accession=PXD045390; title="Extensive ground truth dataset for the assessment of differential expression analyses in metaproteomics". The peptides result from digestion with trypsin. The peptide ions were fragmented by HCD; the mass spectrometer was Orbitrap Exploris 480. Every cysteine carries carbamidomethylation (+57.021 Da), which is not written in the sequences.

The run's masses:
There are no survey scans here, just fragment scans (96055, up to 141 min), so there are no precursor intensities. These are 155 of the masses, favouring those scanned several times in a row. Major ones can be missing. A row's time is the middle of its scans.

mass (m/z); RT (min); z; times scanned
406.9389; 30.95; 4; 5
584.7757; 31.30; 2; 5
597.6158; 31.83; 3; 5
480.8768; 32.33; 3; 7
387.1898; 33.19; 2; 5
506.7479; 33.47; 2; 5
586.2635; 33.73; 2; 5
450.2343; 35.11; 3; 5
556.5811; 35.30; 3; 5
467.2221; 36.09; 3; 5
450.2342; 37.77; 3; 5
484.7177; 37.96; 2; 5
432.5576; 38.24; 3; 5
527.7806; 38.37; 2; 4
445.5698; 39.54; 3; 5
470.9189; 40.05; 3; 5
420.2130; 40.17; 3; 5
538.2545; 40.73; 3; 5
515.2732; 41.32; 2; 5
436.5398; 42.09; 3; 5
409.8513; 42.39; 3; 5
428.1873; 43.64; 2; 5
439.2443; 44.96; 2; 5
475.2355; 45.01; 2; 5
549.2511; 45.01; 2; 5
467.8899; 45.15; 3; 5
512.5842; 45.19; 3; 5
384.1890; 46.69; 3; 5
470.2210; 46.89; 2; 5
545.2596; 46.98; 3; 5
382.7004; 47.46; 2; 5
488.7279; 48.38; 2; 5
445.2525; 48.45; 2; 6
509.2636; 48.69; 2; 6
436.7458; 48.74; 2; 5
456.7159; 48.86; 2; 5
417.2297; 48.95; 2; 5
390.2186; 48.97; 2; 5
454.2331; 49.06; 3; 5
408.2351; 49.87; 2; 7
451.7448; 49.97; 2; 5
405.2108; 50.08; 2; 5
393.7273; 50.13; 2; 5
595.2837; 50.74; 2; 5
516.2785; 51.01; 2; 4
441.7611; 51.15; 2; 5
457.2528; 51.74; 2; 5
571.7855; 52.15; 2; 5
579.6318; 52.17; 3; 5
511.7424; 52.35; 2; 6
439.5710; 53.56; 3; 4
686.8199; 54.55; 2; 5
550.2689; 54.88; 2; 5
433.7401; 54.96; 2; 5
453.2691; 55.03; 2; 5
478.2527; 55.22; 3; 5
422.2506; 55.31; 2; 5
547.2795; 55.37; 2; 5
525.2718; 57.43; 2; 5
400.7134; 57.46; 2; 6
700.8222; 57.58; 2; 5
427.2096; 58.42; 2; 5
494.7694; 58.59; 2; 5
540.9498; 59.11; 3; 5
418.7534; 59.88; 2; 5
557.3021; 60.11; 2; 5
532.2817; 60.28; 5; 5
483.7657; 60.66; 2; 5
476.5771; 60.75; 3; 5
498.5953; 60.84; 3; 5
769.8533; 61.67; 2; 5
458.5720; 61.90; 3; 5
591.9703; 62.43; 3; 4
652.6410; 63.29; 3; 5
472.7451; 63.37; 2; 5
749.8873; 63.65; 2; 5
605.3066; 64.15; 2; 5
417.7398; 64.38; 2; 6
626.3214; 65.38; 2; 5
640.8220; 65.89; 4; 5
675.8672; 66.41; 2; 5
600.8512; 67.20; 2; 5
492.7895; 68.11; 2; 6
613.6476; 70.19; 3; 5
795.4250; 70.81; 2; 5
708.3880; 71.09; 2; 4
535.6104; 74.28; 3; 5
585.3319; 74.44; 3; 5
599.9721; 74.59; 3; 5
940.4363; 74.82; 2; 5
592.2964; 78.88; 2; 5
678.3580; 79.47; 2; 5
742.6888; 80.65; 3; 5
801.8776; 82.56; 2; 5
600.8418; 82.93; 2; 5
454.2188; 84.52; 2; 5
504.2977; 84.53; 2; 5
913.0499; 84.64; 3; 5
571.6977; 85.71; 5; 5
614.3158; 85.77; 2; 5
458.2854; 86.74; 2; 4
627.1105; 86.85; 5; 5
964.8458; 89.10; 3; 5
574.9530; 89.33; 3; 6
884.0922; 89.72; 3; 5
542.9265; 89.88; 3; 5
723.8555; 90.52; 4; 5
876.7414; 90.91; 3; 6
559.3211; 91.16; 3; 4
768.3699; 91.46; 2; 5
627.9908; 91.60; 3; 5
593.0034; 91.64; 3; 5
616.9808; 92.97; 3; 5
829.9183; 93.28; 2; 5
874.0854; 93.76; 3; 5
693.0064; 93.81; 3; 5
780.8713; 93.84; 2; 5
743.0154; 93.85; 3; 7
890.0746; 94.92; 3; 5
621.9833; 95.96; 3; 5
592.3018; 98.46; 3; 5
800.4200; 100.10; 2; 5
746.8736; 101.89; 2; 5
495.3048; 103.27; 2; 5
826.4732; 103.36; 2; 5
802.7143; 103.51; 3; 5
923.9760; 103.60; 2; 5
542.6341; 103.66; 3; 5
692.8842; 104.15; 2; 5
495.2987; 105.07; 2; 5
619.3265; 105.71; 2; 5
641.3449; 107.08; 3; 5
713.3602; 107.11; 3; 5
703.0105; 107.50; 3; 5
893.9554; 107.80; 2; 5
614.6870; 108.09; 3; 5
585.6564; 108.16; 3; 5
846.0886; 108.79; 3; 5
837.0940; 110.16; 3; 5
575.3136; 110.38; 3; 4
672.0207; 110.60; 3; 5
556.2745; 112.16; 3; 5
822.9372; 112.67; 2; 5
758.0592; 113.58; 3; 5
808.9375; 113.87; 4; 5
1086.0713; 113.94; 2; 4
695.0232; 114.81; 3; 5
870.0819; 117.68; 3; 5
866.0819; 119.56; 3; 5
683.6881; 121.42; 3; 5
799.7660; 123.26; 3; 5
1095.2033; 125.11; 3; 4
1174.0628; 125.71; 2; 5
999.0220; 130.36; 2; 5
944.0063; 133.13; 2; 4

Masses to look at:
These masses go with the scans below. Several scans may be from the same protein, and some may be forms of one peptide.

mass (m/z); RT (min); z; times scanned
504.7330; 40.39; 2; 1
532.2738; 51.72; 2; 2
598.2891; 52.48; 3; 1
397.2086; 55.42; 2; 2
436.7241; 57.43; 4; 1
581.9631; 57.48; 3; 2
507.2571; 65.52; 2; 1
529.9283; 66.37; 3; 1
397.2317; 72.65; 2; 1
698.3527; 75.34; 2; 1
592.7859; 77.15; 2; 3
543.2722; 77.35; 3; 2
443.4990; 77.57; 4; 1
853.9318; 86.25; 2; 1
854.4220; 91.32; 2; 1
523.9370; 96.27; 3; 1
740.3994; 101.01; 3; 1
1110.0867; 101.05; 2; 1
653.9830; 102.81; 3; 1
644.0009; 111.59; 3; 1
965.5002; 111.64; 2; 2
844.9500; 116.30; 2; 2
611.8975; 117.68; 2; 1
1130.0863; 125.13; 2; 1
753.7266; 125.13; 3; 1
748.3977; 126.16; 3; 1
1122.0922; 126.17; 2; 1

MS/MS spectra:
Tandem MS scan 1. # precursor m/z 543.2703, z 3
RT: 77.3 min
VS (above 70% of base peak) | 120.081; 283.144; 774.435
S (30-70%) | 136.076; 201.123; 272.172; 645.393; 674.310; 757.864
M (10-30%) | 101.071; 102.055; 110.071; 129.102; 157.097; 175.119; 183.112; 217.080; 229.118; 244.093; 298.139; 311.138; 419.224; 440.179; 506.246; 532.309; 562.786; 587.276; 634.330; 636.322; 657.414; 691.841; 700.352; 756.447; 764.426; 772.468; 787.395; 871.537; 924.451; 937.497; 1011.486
ID: LDQFLSHLSGEEPR, very likely, 90%
From: Glucose-6-phosphate 1-dehydrogenase (zwf2, Q1MJP8, Rhizobium johnstonii)
Assignments: 101.071 immonium Q, 102.055 immonium E, 110.071 immonium H, 120.081 immonium F, 175.119 y1, 201.123 a2, 229.118 b2, 244.093 internal DQ, 272.172 y2, 506.246 y9^2+, 562.786 y10^2+, 587.276 y5, 636.322 y11^2+, 674.310 y6, 691.841 y12-NH3^2+, 700.352 y12^2+, 757.864 y13^2+, 787.395 y7, 924.451 y8, 1011.486 y9

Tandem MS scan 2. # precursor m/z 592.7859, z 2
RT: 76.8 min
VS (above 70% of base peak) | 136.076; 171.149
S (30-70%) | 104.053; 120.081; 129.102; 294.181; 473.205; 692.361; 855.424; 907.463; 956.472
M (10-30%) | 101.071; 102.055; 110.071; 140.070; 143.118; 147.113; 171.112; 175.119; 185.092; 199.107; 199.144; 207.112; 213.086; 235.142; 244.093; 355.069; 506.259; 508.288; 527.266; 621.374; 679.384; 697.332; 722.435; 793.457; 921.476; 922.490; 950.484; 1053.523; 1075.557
ID: MPTYVSPDFK, near certain, 99%
From: DUF1254 domain-containing protein (RL1151, Q1MK60, Rhizobium johnstonii)
Assignments: 104.053 immonium M, 120.081 immonium F, 129.102 y1-H2O, 136.076 immonium Y, 147.113 y1, 294.181 y2, 506.259 y4, 527.266 y9^2+, 692.361 y6, 855.424 y7, 956.472 y8, 1053.523 y9

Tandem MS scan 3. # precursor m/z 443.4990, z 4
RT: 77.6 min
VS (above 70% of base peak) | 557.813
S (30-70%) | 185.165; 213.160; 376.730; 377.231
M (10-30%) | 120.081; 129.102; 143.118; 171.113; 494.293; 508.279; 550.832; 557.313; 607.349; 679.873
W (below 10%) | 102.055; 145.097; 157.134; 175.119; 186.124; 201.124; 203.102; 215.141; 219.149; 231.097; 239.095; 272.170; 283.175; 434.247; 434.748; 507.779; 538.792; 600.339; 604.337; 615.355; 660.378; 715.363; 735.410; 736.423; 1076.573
ID: LGIEPGKPFDISKVDR, very likely, 90%
From: DUF1254 domain-containing protein (RL1151, Q1MK60, Rhizobium johnstonii)
Assignments: 102.055 immonium E, 120.081 immonium F, 143.118 a2, 171.113 b2, 175.119 y1, 538.792 y9^2+, 604.337 y5, 679.873 y12^2+, 1076.573 y9

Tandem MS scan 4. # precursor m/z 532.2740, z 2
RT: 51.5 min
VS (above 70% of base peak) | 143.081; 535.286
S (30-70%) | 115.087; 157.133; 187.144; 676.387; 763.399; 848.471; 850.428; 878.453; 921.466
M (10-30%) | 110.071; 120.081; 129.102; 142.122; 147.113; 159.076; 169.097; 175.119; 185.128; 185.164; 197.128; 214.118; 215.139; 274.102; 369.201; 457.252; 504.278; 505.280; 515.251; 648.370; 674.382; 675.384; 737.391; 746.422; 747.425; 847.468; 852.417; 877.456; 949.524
ID: unidentified

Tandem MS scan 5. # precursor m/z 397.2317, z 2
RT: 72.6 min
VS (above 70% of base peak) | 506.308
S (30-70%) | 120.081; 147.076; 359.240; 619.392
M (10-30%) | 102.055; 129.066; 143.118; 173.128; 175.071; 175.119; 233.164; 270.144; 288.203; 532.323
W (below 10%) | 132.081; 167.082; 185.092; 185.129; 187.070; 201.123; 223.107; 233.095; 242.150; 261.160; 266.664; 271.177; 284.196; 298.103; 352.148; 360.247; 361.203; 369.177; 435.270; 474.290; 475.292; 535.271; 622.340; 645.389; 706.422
ID: SSLFAIR, near certain, 99%
From: DUF1254 domain-containing protein (RL1151, Q1MK60, Rhizobium johnstonii)
Assignments: 120.081 immonium F, 147.076 a2, 173.128 internal SL-CO, 175.071 b2, 175.119 y1, 185.129 internal AI, 201.123 internal SL, 233.164 internal LF-CO, 261.160 internal LF, 270.144 b3-H2O, 271.177 y2-NH3, 288.203 y2, 359.240 y3, 506.308 y4, 619.392 y5, 706.422 y6

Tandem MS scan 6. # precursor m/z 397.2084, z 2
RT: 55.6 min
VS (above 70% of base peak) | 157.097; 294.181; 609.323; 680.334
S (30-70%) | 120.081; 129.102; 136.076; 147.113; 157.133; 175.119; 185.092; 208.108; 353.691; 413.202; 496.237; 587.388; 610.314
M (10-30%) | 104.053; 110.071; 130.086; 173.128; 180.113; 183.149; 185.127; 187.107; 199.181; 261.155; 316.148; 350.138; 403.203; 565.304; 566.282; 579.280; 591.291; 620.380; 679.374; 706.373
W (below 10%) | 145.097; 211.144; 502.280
ID: SPLSDFK, near certain, 99%
From: Type II toxin-antitoxin system RelE/ParE family toxin (pRL110464, Q1M5S2, Rhizobium johnstonii)
Assignments: 120.081 immonium F, 129.102 y1-H2O, 130.086 y1-NH3, 147.113 y1, 157.097 a2, 183.149 internal PL-CO, 185.092 b2, 211.144 internal PL, 294.181 y2, 316.148 internal LSD, 353.691 y6^2+, 413.202 internal PLSD, 496.237 y4, 609.323 y5, 706.373 y6

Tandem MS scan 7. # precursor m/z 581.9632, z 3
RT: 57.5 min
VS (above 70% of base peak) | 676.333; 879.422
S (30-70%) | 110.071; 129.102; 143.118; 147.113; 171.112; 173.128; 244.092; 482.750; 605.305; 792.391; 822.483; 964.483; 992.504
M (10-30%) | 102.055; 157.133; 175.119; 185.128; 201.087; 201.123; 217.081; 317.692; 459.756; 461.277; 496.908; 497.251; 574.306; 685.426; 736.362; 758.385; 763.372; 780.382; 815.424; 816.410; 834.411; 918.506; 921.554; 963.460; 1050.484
ID: LAAHGLTDESDGVFRR, very likely, 90%
From: Glucose-6-phosphate 1-dehydrogenase (zwf2, Q1MJP8, Rhizobium johnstonii)
Assignments: 102.055 immonium E, 110.071 immonium H, 157.133 a2, 175.119 y1, 185.128 b2, 317.692 y5^2+, 496.908 y13^3+, 676.333 y12^2+, 780.382 y14^2+

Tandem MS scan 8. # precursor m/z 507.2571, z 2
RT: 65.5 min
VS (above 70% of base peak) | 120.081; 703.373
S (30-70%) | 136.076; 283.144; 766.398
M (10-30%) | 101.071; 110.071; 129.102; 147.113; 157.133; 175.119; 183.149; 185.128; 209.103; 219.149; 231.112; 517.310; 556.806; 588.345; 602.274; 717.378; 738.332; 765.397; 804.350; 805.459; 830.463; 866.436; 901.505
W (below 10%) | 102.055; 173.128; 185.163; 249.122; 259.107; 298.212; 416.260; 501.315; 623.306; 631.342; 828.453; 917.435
ID: FYDATGALR, near certain, 99%
From: Glucose-6-phosphate 1-dehydrogenase (zwf2, Q1MJP8, Rhizobium johnstonii)
Assignments: 120.081 immonium F, 136.076 immonium Y, 157.133 internal AL-CO, 175.119 y1, 185.128 internal AL, 283.144 a2, 416.260 y4, 517.310 y5, 588.345 y6, 703.373 y7, 866.436 y8

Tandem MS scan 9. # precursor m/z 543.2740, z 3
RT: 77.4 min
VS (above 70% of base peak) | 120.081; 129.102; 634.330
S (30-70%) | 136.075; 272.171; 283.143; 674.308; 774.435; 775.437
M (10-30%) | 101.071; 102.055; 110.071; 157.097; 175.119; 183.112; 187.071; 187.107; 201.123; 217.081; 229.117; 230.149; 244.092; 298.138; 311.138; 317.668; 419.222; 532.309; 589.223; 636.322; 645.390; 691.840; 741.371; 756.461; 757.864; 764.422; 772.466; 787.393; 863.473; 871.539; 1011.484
The same precursor as scan 1 and at about the same time. The peaks in common include scan 1's b2, y1, y2, y6, y7, y9, y11^2+ and y13^2+.
ID: LDQFLSHLSGEEPR, near certain, 99%
From: Glucose-6-phosphate 1-dehydrogenase (zwf2, Q1MJP8, Rhizobium johnstonii)
Assignments: 101.071 immonium Q, 102.055 immonium E, 110.071 immonium H, 120.081 immonium F, 175.119 y1, 201.123 a2, 229.117 b2, 272.171 y2, 636.322 y11^2+, 674.308 y6, 691.840 y12-NH3^2+, 757.864 y13^2+, 787.393 y7, 1011.484 y9

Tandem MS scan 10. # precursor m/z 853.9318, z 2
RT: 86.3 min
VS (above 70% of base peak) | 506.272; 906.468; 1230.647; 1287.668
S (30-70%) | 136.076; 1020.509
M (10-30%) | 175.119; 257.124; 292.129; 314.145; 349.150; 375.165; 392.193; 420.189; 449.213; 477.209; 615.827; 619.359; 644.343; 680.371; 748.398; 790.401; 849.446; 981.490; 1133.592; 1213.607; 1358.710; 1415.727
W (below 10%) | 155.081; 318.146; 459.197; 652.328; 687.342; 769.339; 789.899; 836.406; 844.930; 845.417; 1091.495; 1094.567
ID: GAYGAGPLNGTELPAYR, near certain, 99%
From: Glucose-6-phosphate 1-dehydrogenase (zwf2, Q1MJP8, Rhizobium johnstonii)
Assignments: 136.076 immonium Y, 155.081 internal GP, 175.119 y1, 292.129 b3, 349.150 b4, 392.193 y3-NH3, 420.189 b5, 449.213 a6, 459.197 b6-H2O, 477.209 b6, 506.272 y4, 615.827 y11^2+, 619.359 y5, 644.343 y12^2+, 687.342 b8, 748.398 y6, 789.899 y15^2+, 790.401 y15^2+ isotope, 844.930 precursor-H2O^2+, 845.417 precursor-NH3^2+, 849.446 y7, 906.468 y8, 1020.509 y9, 1133.592 y10, 1230.647 y11, 1287.668 y12, 1358.710 y13, 1415.727 y14

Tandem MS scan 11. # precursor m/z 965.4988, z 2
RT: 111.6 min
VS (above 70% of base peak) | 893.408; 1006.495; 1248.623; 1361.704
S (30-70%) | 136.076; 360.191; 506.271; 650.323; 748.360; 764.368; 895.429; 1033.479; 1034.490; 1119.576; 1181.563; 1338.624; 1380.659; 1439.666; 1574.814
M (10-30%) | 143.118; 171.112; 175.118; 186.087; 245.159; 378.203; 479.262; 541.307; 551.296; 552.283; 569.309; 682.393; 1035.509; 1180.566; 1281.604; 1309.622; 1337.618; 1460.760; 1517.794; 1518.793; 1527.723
ID: GIGQGGVIELIENGSPAYR, very likely, 90%
From: Type II toxin-antitoxin system RelE/ParE family toxin (pRL110464, Q1M5S2, Rhizobium johnstonii)
Assignments: 136.076 immonium Y, 143.118 a2, 171.112 b2, 175.118 y1, 186.087 internal GQ, 506.271 y4, 541.307 a7, 551.296 b7-H2O, 552.283 b7-NH3, 569.309 b7, 650.323 y6, 682.393 b8, 764.368 y7, 893.408 y8, 1006.495 y9, 1119.576 y10, 1248.623 y11, 1361.704 y12, 1460.760 y13, 1517.794 y14, 1518.793 y14 isotope, 1574.814 y15
Further peaks fit a co-eluting peptide: LTYLTGGDNVFGPDFGGAK [z=2] - 378.203 b3, 479.262 y5, 748.360 y8, 895.429 y9, 1337.618 y14

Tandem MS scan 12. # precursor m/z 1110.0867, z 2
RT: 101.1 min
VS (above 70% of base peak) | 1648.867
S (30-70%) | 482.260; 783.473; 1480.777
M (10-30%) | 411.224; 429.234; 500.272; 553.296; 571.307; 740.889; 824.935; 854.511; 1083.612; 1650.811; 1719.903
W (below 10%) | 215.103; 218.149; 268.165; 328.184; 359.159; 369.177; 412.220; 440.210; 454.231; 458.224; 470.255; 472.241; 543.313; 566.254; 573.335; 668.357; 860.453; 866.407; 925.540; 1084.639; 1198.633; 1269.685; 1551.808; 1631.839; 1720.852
ID: DVLTAAPAPNADGTAAPINQLAK, near certain, 99%
From: DUF1254 domain-containing protein (RL1151, Q1MK60, Rhizobium johnstonii)
Assignments: 215.103 b2, 218.149 y2, 328.184 b3, 411.224 b4-H2O, 429.234 b4, 482.260 b5-H2O, 500.272 b5, 543.313 a6, 553.296 b6-H2O, 566.254 internal PAPNAD, 571.307 b6, 573.335 y5, 668.357 b7, 740.889 y15^2+, 783.473 y7, 824.935 y17^2+, 854.511 y8, 860.453 y18^2+, 925.540 y9, 1083.612 y11, 1198.633 y12, 1269.685 y13, 1480.777 y15, 1551.808 y16, 1631.839 y17-NH3, 1648.867 y17, 1719.903 y18

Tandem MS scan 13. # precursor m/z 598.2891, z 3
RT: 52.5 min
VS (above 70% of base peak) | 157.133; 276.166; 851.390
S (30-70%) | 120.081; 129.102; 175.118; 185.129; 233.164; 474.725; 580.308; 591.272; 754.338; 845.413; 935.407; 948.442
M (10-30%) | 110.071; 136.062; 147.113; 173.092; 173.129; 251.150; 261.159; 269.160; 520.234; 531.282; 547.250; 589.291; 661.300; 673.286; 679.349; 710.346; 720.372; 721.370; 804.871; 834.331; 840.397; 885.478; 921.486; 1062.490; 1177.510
ID: LATAMKDNPPYAEDTR, near certain, 99%
From: DUF1254 domain-containing protein (RL1151, Q1MK60, Rhizobium johnstonii)
Assignments: 157.133 a2, 173.092 internal AT, 175.118 y1, 185.129 b2, 276.166 y2, 474.725 y8^2+, 520.234 y4, 591.272 y5, 673.286 internal PPYAED, 754.338 y6, 804.871 y14^2+, 840.397 y15^2+, 845.413 b8, 851.390 y7, 948.442 y8, 1062.490 y9, 1177.510 y10

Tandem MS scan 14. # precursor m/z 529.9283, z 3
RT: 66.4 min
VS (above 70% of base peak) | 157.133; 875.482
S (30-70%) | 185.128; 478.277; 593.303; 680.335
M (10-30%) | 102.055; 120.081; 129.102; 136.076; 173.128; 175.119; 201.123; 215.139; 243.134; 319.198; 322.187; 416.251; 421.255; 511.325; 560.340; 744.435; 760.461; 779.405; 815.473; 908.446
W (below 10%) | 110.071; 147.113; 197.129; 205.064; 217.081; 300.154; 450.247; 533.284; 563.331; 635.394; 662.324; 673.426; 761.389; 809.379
ID: LAAHGLTDESDGVFR, near certain, 99%
From: Glucose-6-phosphate 1-dehydrogenase (zwf2, Q1MJP8, Rhizobium johnstonii)
Assignments: 102.055 immonium E, 110.071 immonium H, 120.081 immonium F, 157.133 a2, 175.119 y1, 185.128 b2, 197.129 internal LT-H2O, 215.139 internal LT, 217.081 internal TD, 322.187 y2, 421.255 y3, 450.247 b5, 478.277 y4, 563.331 b6, 593.303 y5, 662.324 y6-H2O, 680.335 y6, 761.389 b8-H2O, 779.405 b8, 809.379 y7, 908.446 b9

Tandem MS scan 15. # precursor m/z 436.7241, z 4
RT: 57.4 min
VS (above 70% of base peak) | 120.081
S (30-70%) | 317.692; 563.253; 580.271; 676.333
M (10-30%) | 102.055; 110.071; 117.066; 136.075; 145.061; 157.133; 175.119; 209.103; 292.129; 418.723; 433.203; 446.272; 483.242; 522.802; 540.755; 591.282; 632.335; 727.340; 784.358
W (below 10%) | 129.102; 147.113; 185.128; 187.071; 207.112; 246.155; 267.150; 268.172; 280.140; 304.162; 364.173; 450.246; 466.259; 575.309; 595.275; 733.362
Same neutral mass as scan 7, at another charge and at about the same time. Shared peaks include scan 7's b2, y1, y5^2+ and y12^2+.
ID: LAAHGLTDESDGVFRR, near certain, 99%
From: Glucose-6-phosphate 1-dehydrogenase (zwf2, Q1MJP8, Rhizobium johnstonii)
Assignments: 102.055 immonium E, 110.071 immonium H, 120.081 immonium F, 157.133 a2, 175.119 y1, 185.128 b2, 209.103 internal AH, 280.140 internal AAH, 317.692 y5^2+, 418.723 y7^2+, 450.246 b5, 483.242 y8^2+, 540.755 y9^2+, 591.282 y10^2+, 676.333 y12^2+
Further peaks fit a co-eluting peptide: SGFFEER [z=2] - 145.061 b2, 292.129 b3, 304.162 y2, 433.203 y3, 580.271 y4, 727.340 y5, 784.358 y6

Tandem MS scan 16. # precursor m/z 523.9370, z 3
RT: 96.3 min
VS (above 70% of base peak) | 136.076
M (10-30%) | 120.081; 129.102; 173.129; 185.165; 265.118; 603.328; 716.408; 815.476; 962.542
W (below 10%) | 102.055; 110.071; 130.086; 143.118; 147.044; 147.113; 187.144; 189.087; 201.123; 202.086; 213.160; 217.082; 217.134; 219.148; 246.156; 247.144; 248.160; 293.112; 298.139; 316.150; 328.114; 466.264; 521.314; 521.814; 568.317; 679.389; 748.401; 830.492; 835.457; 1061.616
ID: YEDTVFVLHAFTK, near certain, 99%
From: Type II toxin-antitoxin system RelE/ParE family toxin (pRL110464, Q1M5S2, Rhizobium johnstonii)
Assignments: 102.055 immonium E, 110.071 immonium H, 120.081 immonium F, 129.102 y1-H2O, 130.086 y1-NH3, 136.076 immonium Y, 147.113 y1, 173.129 internal TV-CO, 185.165 internal VL-CO, 189.087 internal DT-CO, 201.123 internal TV, 213.160 internal VL, 217.082 internal DT, 219.148 internal VF-CO, 247.144 internal VF, 248.160 y2, 265.118 a2, 293.112 b2, 298.139 internal DTV-H2O, 316.150 internal DTV, 466.264 y4, 603.328 y5, 716.408 y6, 815.476 y7, 962.542 y8, 1061.616 y9

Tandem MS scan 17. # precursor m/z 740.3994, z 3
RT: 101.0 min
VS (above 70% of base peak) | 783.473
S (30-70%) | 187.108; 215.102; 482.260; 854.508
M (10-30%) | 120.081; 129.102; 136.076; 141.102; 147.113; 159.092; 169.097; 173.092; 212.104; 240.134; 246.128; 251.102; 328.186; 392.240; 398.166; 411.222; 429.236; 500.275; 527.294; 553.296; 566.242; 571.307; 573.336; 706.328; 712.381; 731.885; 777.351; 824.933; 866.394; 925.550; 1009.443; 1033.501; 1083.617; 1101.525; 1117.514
The same neutral mass as scan 12, in a different charge state and at about the same time. The peaks in common include that scan's b5, b6, y5, y7, y8, y9, y11 and y17^2+.
ID: DVLTAAPAPNADGTAAPINQLAK, very likely, 90%
From: DUF1254 domain-containing protein (RL1151, Q1MK60, Rhizobium johnstonii)
Assignments: 129.102 y1-H2O, 141.102 internal AP-CO, 147.113 y1, 169.097 internal AP, 173.092 internal TA, 187.108 a2, 212.104 internal PN, 215.102 b2, 240.134 internal AAP, 328.186 b3, 392.240 y7^2+, 398.166 internal PNAD, 411.222 b4-H2O, 429.236 b4, 482.260 b5-H2O, 500.275 b5, 553.296 b6-H2O, 571.307 b6, 573.336 y5, 731.885 y15-H2O^2+, 783.473 y7, 824.933 y17^2+, 854.508 y8, 925.550 y9, 1083.617 y11

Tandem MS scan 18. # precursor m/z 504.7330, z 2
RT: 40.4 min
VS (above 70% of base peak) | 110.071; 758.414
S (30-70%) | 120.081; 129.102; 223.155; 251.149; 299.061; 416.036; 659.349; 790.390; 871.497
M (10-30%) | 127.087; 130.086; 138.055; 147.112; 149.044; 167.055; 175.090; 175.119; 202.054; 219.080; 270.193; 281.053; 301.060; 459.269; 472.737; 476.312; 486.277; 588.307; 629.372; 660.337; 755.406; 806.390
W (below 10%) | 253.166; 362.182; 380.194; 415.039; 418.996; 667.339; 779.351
ID: AM(+15.99)MAEVNAR, near certain, 99%
From: Type II toxin-antitoxin system RelE/ParE family toxin (pRL110464, Q1M5S2, Rhizobium johnstonii)
Assignments: 175.119 y1, 219.080 b2, 459.269 y4, 472.737 precursor-CH4SO^2+, 588.307 y5, 659.349 y6, 790.390 y7
Further peaks fit a co-eluting peptide: HLEAVAAAAR [z=2] - 251.149 b2, 380.194 b3, 629.372 y7, 758.414 y8, 871.497 y9

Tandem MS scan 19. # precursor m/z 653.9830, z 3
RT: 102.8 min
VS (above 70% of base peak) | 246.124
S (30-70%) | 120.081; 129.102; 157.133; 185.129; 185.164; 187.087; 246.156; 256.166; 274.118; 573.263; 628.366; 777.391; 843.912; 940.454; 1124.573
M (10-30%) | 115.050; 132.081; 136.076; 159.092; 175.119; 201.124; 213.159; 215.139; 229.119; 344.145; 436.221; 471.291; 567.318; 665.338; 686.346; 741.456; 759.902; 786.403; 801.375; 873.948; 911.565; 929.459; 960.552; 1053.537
ID: SWDELTGELKDLPDDAR, near certain, 99%
From: DUF1254 domain-containing protein (RL1151, Q1MK60, Rhizobium johnstonii)
Assignments: 159.092 immonium W, 175.119 y1, 246.124 a2, 246.156 y2, 274.118 b2, 573.263 y5, 665.338 y12^2+, 686.346 y6, 777.391 y14-H2O^2+, 786.403 y14^2+, 801.375 y7, 843.912 y15^2+
Further peaks fit a co-eluting peptide: AIALYCELISR [z=2] - 185.129 b2, 256.166 b3, 940.454 y7, 1053.537 y8, 1124.573 y9

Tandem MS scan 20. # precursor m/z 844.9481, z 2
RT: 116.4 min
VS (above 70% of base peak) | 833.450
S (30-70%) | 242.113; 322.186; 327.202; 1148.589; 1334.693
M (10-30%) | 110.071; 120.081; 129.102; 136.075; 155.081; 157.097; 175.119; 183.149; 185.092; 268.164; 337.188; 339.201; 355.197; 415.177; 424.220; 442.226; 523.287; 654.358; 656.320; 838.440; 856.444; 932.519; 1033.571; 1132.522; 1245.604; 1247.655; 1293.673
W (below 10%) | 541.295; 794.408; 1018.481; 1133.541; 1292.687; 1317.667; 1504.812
ID: SPGLSVDTVPVSLDFR, near certain, 99%
From: Glucose-6-phosphate 1-dehydrogenase (zwf2, Q1MJP8, Rhizobium johnstonii)
Assignments: 120.081 immonium F, 155.081 internal PG, 157.097 a2, 175.119 y1, 185.092 b2, 242.113 b3, 268.164 internal PGL, 322.186 y2, 327.202 a4, 337.188 b4-H2O, 355.197 b4, 424.220 b5-H2O, 442.226 b5, 523.287 b6-H2O, 541.295 b6, 656.320 b7, 833.450 y7, 838.440 b9-H2O, 856.444 b9, 932.519 y8, 1033.571 y9, 1148.589 y10, 1247.655 y11, 1317.667 y12-NH3, 1334.693 y12, 1504.812 y14

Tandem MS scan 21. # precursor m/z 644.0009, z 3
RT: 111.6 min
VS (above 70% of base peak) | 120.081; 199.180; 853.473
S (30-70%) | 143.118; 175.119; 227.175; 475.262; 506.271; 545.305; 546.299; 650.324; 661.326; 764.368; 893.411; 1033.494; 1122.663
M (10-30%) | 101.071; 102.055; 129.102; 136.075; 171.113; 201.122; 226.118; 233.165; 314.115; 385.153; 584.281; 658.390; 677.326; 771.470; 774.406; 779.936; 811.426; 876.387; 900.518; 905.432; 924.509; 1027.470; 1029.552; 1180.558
The same neutral mass as scan 11, at another charge and at about the same time. The peaks in common include that scan's b2, y1, y4, y6, y7 and y8.
ID: GIGQGGVIELIENGSPAYR, very likely, 90%
From: Type II toxin-antitoxin system RelE/ParE family toxin (pRL110464, Q1M5S2, Rhizobium johnstonii)
Assignments: 101.071 immonium Q, 102.055 immonium E, 136.075 immonium Y, 143.118 a2, 171.113 b2, 175.119 y1, 506.271 y4, 650.324 y6, 764.368 y7, 811.426 b9, 876.387 y8-NH3, 893.411 y8, 924.509 b10
Further peaks fit a co-eluting peptide: EMAAFAQFGSDLDAATQR [z=3] - 475.262 y4, 546.299 y5, 661.326 y6, 774.406 y7, 1033.494 y10, 1180.558 y11

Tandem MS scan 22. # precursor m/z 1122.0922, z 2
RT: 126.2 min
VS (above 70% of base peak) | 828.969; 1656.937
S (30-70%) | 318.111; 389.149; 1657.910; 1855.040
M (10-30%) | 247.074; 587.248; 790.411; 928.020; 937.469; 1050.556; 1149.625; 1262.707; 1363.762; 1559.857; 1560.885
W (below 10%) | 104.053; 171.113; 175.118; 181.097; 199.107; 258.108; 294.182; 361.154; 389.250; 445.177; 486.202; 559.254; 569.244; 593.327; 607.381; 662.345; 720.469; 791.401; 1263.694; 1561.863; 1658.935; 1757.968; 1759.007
ID: MDAAPTPPVTLVIFGATGDLTR, near certain, 99%
From: Glucose-6-phosphate 1-dehydrogenase (zwf2, Q1MJP8, Rhizobium johnstonii)
Assignments: 104.053 immonium M, 171.113 internal PT-CO, 175.118 y1, 181.097 internal PT-H2O, 199.107 internal PT, 247.074 b2, 258.108 internal DAA, 294.182 internal PPV, 318.111 b3, 361.154 a4, 389.149 b4, 389.250 y3, 486.202 b5, 559.254 a6, 569.244 b6-H2O, 587.248 b6, 593.327 internal PTPPVT, 607.381 internal PPVTLV, 662.345 y6, 790.411 y8, 828.969 y16^2+, 928.020 y18^2+, 937.469 y9, 1050.556 y10, 1149.625 y11, 1262.707 y12, 1363.762 y13, 1656.937 y16, 1757.968 y17, 1855.040 y18

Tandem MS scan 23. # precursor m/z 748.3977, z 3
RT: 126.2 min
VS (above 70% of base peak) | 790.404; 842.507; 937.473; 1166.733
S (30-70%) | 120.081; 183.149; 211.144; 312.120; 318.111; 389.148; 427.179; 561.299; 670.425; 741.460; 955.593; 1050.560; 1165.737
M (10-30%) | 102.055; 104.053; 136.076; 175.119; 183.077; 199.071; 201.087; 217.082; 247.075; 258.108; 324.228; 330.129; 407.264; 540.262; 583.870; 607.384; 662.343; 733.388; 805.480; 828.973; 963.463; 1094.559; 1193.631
The same neutral mass as scan 22, at another charge and at about the same time. Shared peaks include scan 22's b3, b4, y1, y6, y8, y9, y10 and y16^2+.
ID: MDAAPTPPVTLVIFGATGDLTR, near certain, 99%
From: Glucose-6-phosphate 1-dehydrogenase (zwf2, Q1MJP8, Rhizobium johnstonii)
Assignments: 104.053 immonium M, 120.081 immonium F, 175.119 y1, 247.075 b2, 258.108 internal DAA, 318.111 b3, 389.148 b4, 561.299 y5, 607.384 internal PPVTLV, 662.343 y6, 733.388 y7, 790.404 y8, 828.973 y16^2+, 937.473 y9, 963.463 b10-H2O, 1050.560 y10, 1094.559 b11, 1193.631 b12

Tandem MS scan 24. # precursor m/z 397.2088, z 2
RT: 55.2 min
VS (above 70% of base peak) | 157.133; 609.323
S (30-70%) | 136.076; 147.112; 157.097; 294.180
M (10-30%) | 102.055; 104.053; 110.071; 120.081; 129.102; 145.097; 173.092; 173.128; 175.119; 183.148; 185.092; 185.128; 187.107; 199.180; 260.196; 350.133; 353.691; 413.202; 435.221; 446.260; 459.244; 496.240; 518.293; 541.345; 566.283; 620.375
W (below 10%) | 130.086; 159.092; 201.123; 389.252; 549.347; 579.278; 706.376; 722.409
The same precursor as scan 6 and at about the same time. Recurring here: that scan's b2, y1, y2, y4, y5, y6 and y6^2+.
ID: SPLSDFK, near certain, 99%
From: Type II toxin-antitoxin system RelE/ParE family toxin (pRL110464, Q1M5S2, Rhizobium johnstonii)
Assignments: 120.081 immonium F, 129.102 y1-H2O, 130.086 y1-NH3, 147.112 y1, 157.097 a2, 185.092 b2, 294.180 y2, 350.133 internal SDF, 353.691 y6^2+, 413.202 internal PLSD, 496.240 y4, 609.323 y5, 706.376 y6

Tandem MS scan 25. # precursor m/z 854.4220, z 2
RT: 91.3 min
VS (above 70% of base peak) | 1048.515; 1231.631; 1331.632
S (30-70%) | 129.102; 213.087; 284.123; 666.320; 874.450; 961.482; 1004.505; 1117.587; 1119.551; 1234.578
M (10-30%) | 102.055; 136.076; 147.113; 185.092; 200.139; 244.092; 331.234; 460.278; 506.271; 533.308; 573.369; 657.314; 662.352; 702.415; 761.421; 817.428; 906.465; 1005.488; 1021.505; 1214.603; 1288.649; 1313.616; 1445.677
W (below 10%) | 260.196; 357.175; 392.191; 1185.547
Compared with scan 10, the neutral mass is about 0.98 Da heavier. Recurring here: that scan's y4 and y8. Shifted by that mass: scan 10's y11 to 1231.631, y12 to 1288.649.
ID: GAYGAGPLN(+0.98)GTELPAYR, very likely, 90%
From: Glucose-6-phosphate 1-dehydrogenase (zwf2, Q1MJP8, Rhizobium johnstonii)
Assignments: 102.055 immonium E, 136.076 immonium Y, 392.191 y3-NH3, 506.271 y4, 906.465 y8, 1185.547 b13-NH3, 1214.603 y11-NH3, 1231.631 y11, 1288.649 y12

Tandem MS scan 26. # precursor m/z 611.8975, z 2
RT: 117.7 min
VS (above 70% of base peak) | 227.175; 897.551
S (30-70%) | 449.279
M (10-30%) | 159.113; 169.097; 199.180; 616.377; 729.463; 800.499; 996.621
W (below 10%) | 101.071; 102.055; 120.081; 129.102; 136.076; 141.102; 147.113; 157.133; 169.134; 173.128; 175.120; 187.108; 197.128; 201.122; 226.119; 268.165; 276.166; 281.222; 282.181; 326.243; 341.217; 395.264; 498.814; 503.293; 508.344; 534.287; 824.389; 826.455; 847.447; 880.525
ID: LLVPAIINLTR, near certain, 99%
From: Glucose-6-phosphate 1-dehydrogenase (zwf2, Q1MJP8, Rhizobium johnstonii)
Assignments: 141.102 internal PA-CO, 169.097 internal PA, 169.134 internal VP-CO, 175.120 y1, 197.128 internal VP, 199.180 a2, 227.175 b2, 268.165 internal VPA, 276.166 y2, 282.181 internal PAI, 326.243 b3, 341.217 internal IIN, 395.264 internal PAII, 449.279 y8^2+, 498.814 y9^2+, 503.293 y4, 616.377 y5, 729.463 y6, 800.499 y7, 880.525 y8-NH3, 897.551 y8, 996.621 y9

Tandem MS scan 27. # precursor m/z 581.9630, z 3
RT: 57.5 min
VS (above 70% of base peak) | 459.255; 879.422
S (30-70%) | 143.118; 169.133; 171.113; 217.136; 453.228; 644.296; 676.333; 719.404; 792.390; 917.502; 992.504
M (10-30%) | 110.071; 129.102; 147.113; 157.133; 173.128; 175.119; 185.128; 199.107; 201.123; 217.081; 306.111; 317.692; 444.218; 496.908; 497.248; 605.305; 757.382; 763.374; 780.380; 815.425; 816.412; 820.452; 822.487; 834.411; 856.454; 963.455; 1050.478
Same neutral mass as scan 15, in a different charge state and at about the same time. Recurring here: scan 15's b2, y1, y5^2+ and y12^2+.
ID: LAAHGLTDESDGVFRR, very likely, 90%
From: Glucose-6-phosphate 1-dehydrogenase (zwf2, Q1MJP8, Rhizobium johnstonii)
Assignments: 110.071 immonium H, 157.133 a2, 175.119 y1, 185.128 b2, 317.692 y5^2+, 496.908 y13^3+, 676.333 y12^2+, 780.380 y14^2+
Further peaks fit a co-eluting peptide: GTM(+15.99)VLAEPDGR [z=2] - 306.111 b3, 444.218 y4, 644.296 y6, 757.382 y7, 856.454 y8

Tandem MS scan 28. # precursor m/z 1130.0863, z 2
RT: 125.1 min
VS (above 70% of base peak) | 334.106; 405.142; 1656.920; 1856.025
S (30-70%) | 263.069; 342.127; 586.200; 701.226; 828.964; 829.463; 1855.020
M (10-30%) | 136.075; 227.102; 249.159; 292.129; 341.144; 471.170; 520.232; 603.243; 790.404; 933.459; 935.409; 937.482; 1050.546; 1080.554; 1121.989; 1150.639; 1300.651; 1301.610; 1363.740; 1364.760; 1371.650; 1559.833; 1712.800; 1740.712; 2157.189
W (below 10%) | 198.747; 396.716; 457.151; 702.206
Relative to scan 23, this peptide measures about 15.99 Da heavier. Shared peaks include that scan's y8, y9, y10 and y16^2+. Moved by the same mass: that scan's b2 to 263.069, b3 to 334.106, b4 to 405.142.
ID: M(+15.99)DAAPTPPVTLVIFGATGDLTR, very likely, 90%
From: Glucose-6-phosphate 1-dehydrogenase (zwf2, Q1MJP8, Rhizobium johnstonii)
Assignments: 263.069 b2, 334.106 b3, 341.144 b4-CH4SO, 405.142 b4, 603.243 b6, 790.404 y8, 828.964 y16^2+, 829.463 y16^2+ isotope, 933.459 b10-CH4SO, 937.482 y9, 1050.546 y10, 1363.740 y13, 1656.920 y16, 1855.020 y18, 1856.025 y18 isotope

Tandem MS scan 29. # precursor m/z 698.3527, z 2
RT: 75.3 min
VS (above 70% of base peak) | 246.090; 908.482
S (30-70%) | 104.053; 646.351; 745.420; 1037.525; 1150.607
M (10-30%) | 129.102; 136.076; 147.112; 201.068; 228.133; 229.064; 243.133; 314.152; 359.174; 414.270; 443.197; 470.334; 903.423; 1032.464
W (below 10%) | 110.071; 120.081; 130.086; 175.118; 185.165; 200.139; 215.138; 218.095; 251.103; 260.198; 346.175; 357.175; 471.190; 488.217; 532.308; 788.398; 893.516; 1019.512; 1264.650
ID: MNLEYVNNSALK, near certain, 99%
From: Type II toxin-antitoxin system RelE/ParE family toxin (pRL110464, Q1M5S2, Rhizobium johnstonii)
Assignments: 104.053 immonium M, 129.102 y1-H2O, 130.086 y1-NH3, 136.076 immonium Y, 147.112 y1, 200.139 internal NL-CO, 215.138 internal LE-CO, 218.095 a2, 228.133 internal NL, 229.064 b2-NH3, 243.133 internal LE, 246.090 b2, 260.198 y2, 357.175 internal NLE, 359.174 b3, 471.190 b4-NH3, 488.217 b4, 532.308 y5, 646.351 y6, 745.420 y7, 908.482 y8, 1019.512 y9-H2O, 1037.525 y9, 1150.607 y10, 1264.650 y11

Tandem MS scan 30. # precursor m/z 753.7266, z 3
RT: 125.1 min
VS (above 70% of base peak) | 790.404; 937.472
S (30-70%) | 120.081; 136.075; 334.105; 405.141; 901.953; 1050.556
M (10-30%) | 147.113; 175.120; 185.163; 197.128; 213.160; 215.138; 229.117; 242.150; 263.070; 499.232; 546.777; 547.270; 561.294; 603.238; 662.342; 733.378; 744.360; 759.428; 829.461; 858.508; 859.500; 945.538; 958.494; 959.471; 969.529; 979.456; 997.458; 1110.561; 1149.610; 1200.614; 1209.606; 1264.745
Same neutral mass as scan 28, at another charge and at about the same time. The peaks in common include scan 28's b2, b3, b4, b6, y8, y9 and y10.
ID: M(+15.99)DAAPTPPVTLVIFGATGDLTR, near certain, 99%
From: Glucose-6-phosphate 1-dehydrogenase (zwf2, Q1MJP8, Rhizobium johnstonii)
Assignments: 120.081 immonium F, 175.120 y1, 185.163 internal LV-CO, 197.128 internal PV, 213.160 internal LV, 215.138 internal TL, 229.117 internal DL, 263.070 b2, 334.105 b3, 405.141 b4, 561.294 y5, 603.238 b6, 662.342 y6, 733.378 y7, 790.404 y8, 937.472 y9, 979.456 b10-H2O, 997.458 b10, 1050.556 y10, 1110.561 b11, 1149.610 y11, 1209.606 b12

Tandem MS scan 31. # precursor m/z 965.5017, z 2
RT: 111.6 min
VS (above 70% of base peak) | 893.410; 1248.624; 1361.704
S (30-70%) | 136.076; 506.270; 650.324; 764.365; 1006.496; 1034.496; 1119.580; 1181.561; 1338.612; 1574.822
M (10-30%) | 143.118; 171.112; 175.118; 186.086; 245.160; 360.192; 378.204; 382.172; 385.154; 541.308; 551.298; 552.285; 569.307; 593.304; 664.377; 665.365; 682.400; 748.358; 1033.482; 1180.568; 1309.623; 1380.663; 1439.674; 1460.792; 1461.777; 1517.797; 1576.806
The same precursor as scan 11 and at about the same time. Recurring here: that scan's y7, y8, y9, y10, y11, y12, y14 and y15.
ID: GIGQGGVIELIENGSPAYR, near certain, 99%
From: Type II toxin-antitoxin system RelE/ParE family toxin (pRL110464, Q1M5S2, Rhizobium johnstonii)
Assignments: 136.076 immonium Y, 143.118 a2, 171.112 b2, 175.118 y1, 186.086 internal GQ, 506.270 y4, 541.308 a7, 551.298 b7-H2O, 552.285 b7-NH3, 569.307 b7, 593.304 y5, 650.324 y6, 664.377 b8-H2O, 665.365 b8-NH3, 682.400 b8, 764.365 y7, 893.410 y8, 1006.496 y9, 1119.580 y10, 1248.624 y11, 1361.704 y12, 1460.792 y13, 1517.797 y14, 1574.822 y15

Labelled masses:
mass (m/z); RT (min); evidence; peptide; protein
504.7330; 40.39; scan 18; AM(+15.99)MAEVNAR; Type II toxin-antitoxin system RelE/ParE family toxin (Q1M5S2)
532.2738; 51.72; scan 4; unknown; -
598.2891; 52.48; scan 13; LATAMKDNPPYAEDTR; DUF1254 domain-containing protein (Q1MK60)
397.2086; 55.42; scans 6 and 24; SPLSDFK; Type II toxin-antitoxin system RelE/ParE family toxin (Q1M5S2)
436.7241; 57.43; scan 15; LAAHGLTDESDGVFRR; zwf2
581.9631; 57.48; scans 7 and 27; LAAHGLTDESDGVFRR; zwf2
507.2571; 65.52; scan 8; FYDATGALR; zwf2
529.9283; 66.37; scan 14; LAAHGLTDESDGVFR; zwf2
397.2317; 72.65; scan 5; SSLFAIR; DUF1254 domain-containing protein (Q1MK60)
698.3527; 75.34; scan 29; MNLEYVNNSALK; Type II toxin-antitoxin system RelE/ParE family toxin (Q1M5S2)
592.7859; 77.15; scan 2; MPTYVSPDFK; DUF1254 domain-containing protein (Q1MK60)
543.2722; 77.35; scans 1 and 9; LDQFLSHLSGEEPR; zwf2
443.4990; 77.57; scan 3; LGIEPGKPFDISKVDR; DUF1254 domain-containing protein (Q1MK60)
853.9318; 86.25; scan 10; GAYGAGPLNGTELPAYR; zwf2
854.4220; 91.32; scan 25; GAYGAGPLN(+0.98)GTELPAYR; zwf2
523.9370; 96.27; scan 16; YEDTVFVLHAFTK; Type II toxin-antitoxin system RelE/ParE family toxin (Q1M5S2)
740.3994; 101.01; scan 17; DVLTAAPAPNADGTAAPINQLAK; DUF1254 domain-containing protein (Q1MK60)
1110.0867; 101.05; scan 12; DVLTAAPAPNADGTAAPINQLAK; DUF1254 domain-containing protein (Q1MK60)
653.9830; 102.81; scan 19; SWDELTGELKDLPDDAR; DUF1254 domain-containing protein (Q1MK60)
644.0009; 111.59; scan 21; GIGQGGVIELIENGSPAYR; Type II toxin-antitoxin system RelE/ParE family toxin (Q1M5S2)
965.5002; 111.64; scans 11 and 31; GIGQGGVIELIENGSPAYR; Type II toxin-antitoxin system RelE/ParE family toxin (Q1M5S2)
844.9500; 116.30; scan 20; SPGLSVDTVPVSLDFR; zwf2
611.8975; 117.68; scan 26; LLVPAIINLTR; zwf2
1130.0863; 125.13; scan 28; M(+15.99)DAAPTPPVTLVIFGATGDLTR; zwf2
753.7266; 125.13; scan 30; M(+15.99)DAAPTPPVTLVIFGATGDLTR; zwf2
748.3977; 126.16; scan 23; MDAAPTPPVTLVIFGATGDLTR; zwf2
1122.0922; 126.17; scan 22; MDAAPTPPVTLVIFGATGDLTR; zwf2

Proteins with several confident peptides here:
- Scans 1, 7, 8, 9, 10, 14, 15, 20, 22, 23, 25, 26, 27, 28 and 30: 8 peptides of Glucose-6-phosphate 1-dehydrogenase (zwf2, Q1MJP8, Rhizobium johnstonii). These scans cover residues 1-22, 24-34, 61-74, 131-146, 229-237, 290-306 and 396-411 of its 502 residues.
- Scans 2, 3, 5, 12, 13, 17 and 19: 6 peptides of DUF1254 domain-containing protein (RL1151, Q1MK60, Rhizobium johnstonii). These scans cover residues 7-13, 44-60, 86-118, 276-291 and 299-314 of its 498 residues.
- Scans 6, 11, 16, 18, 21, 24, 29 and 31: 5 peptides of Type II toxin-antitoxin system RelE/ParE family toxin (pRL110464, Q1M5S2, Rhizobium johnstonii). These scans cover residues 9-20, 45-51, 55-73, 80-92 and 111-119 of its 125 residues.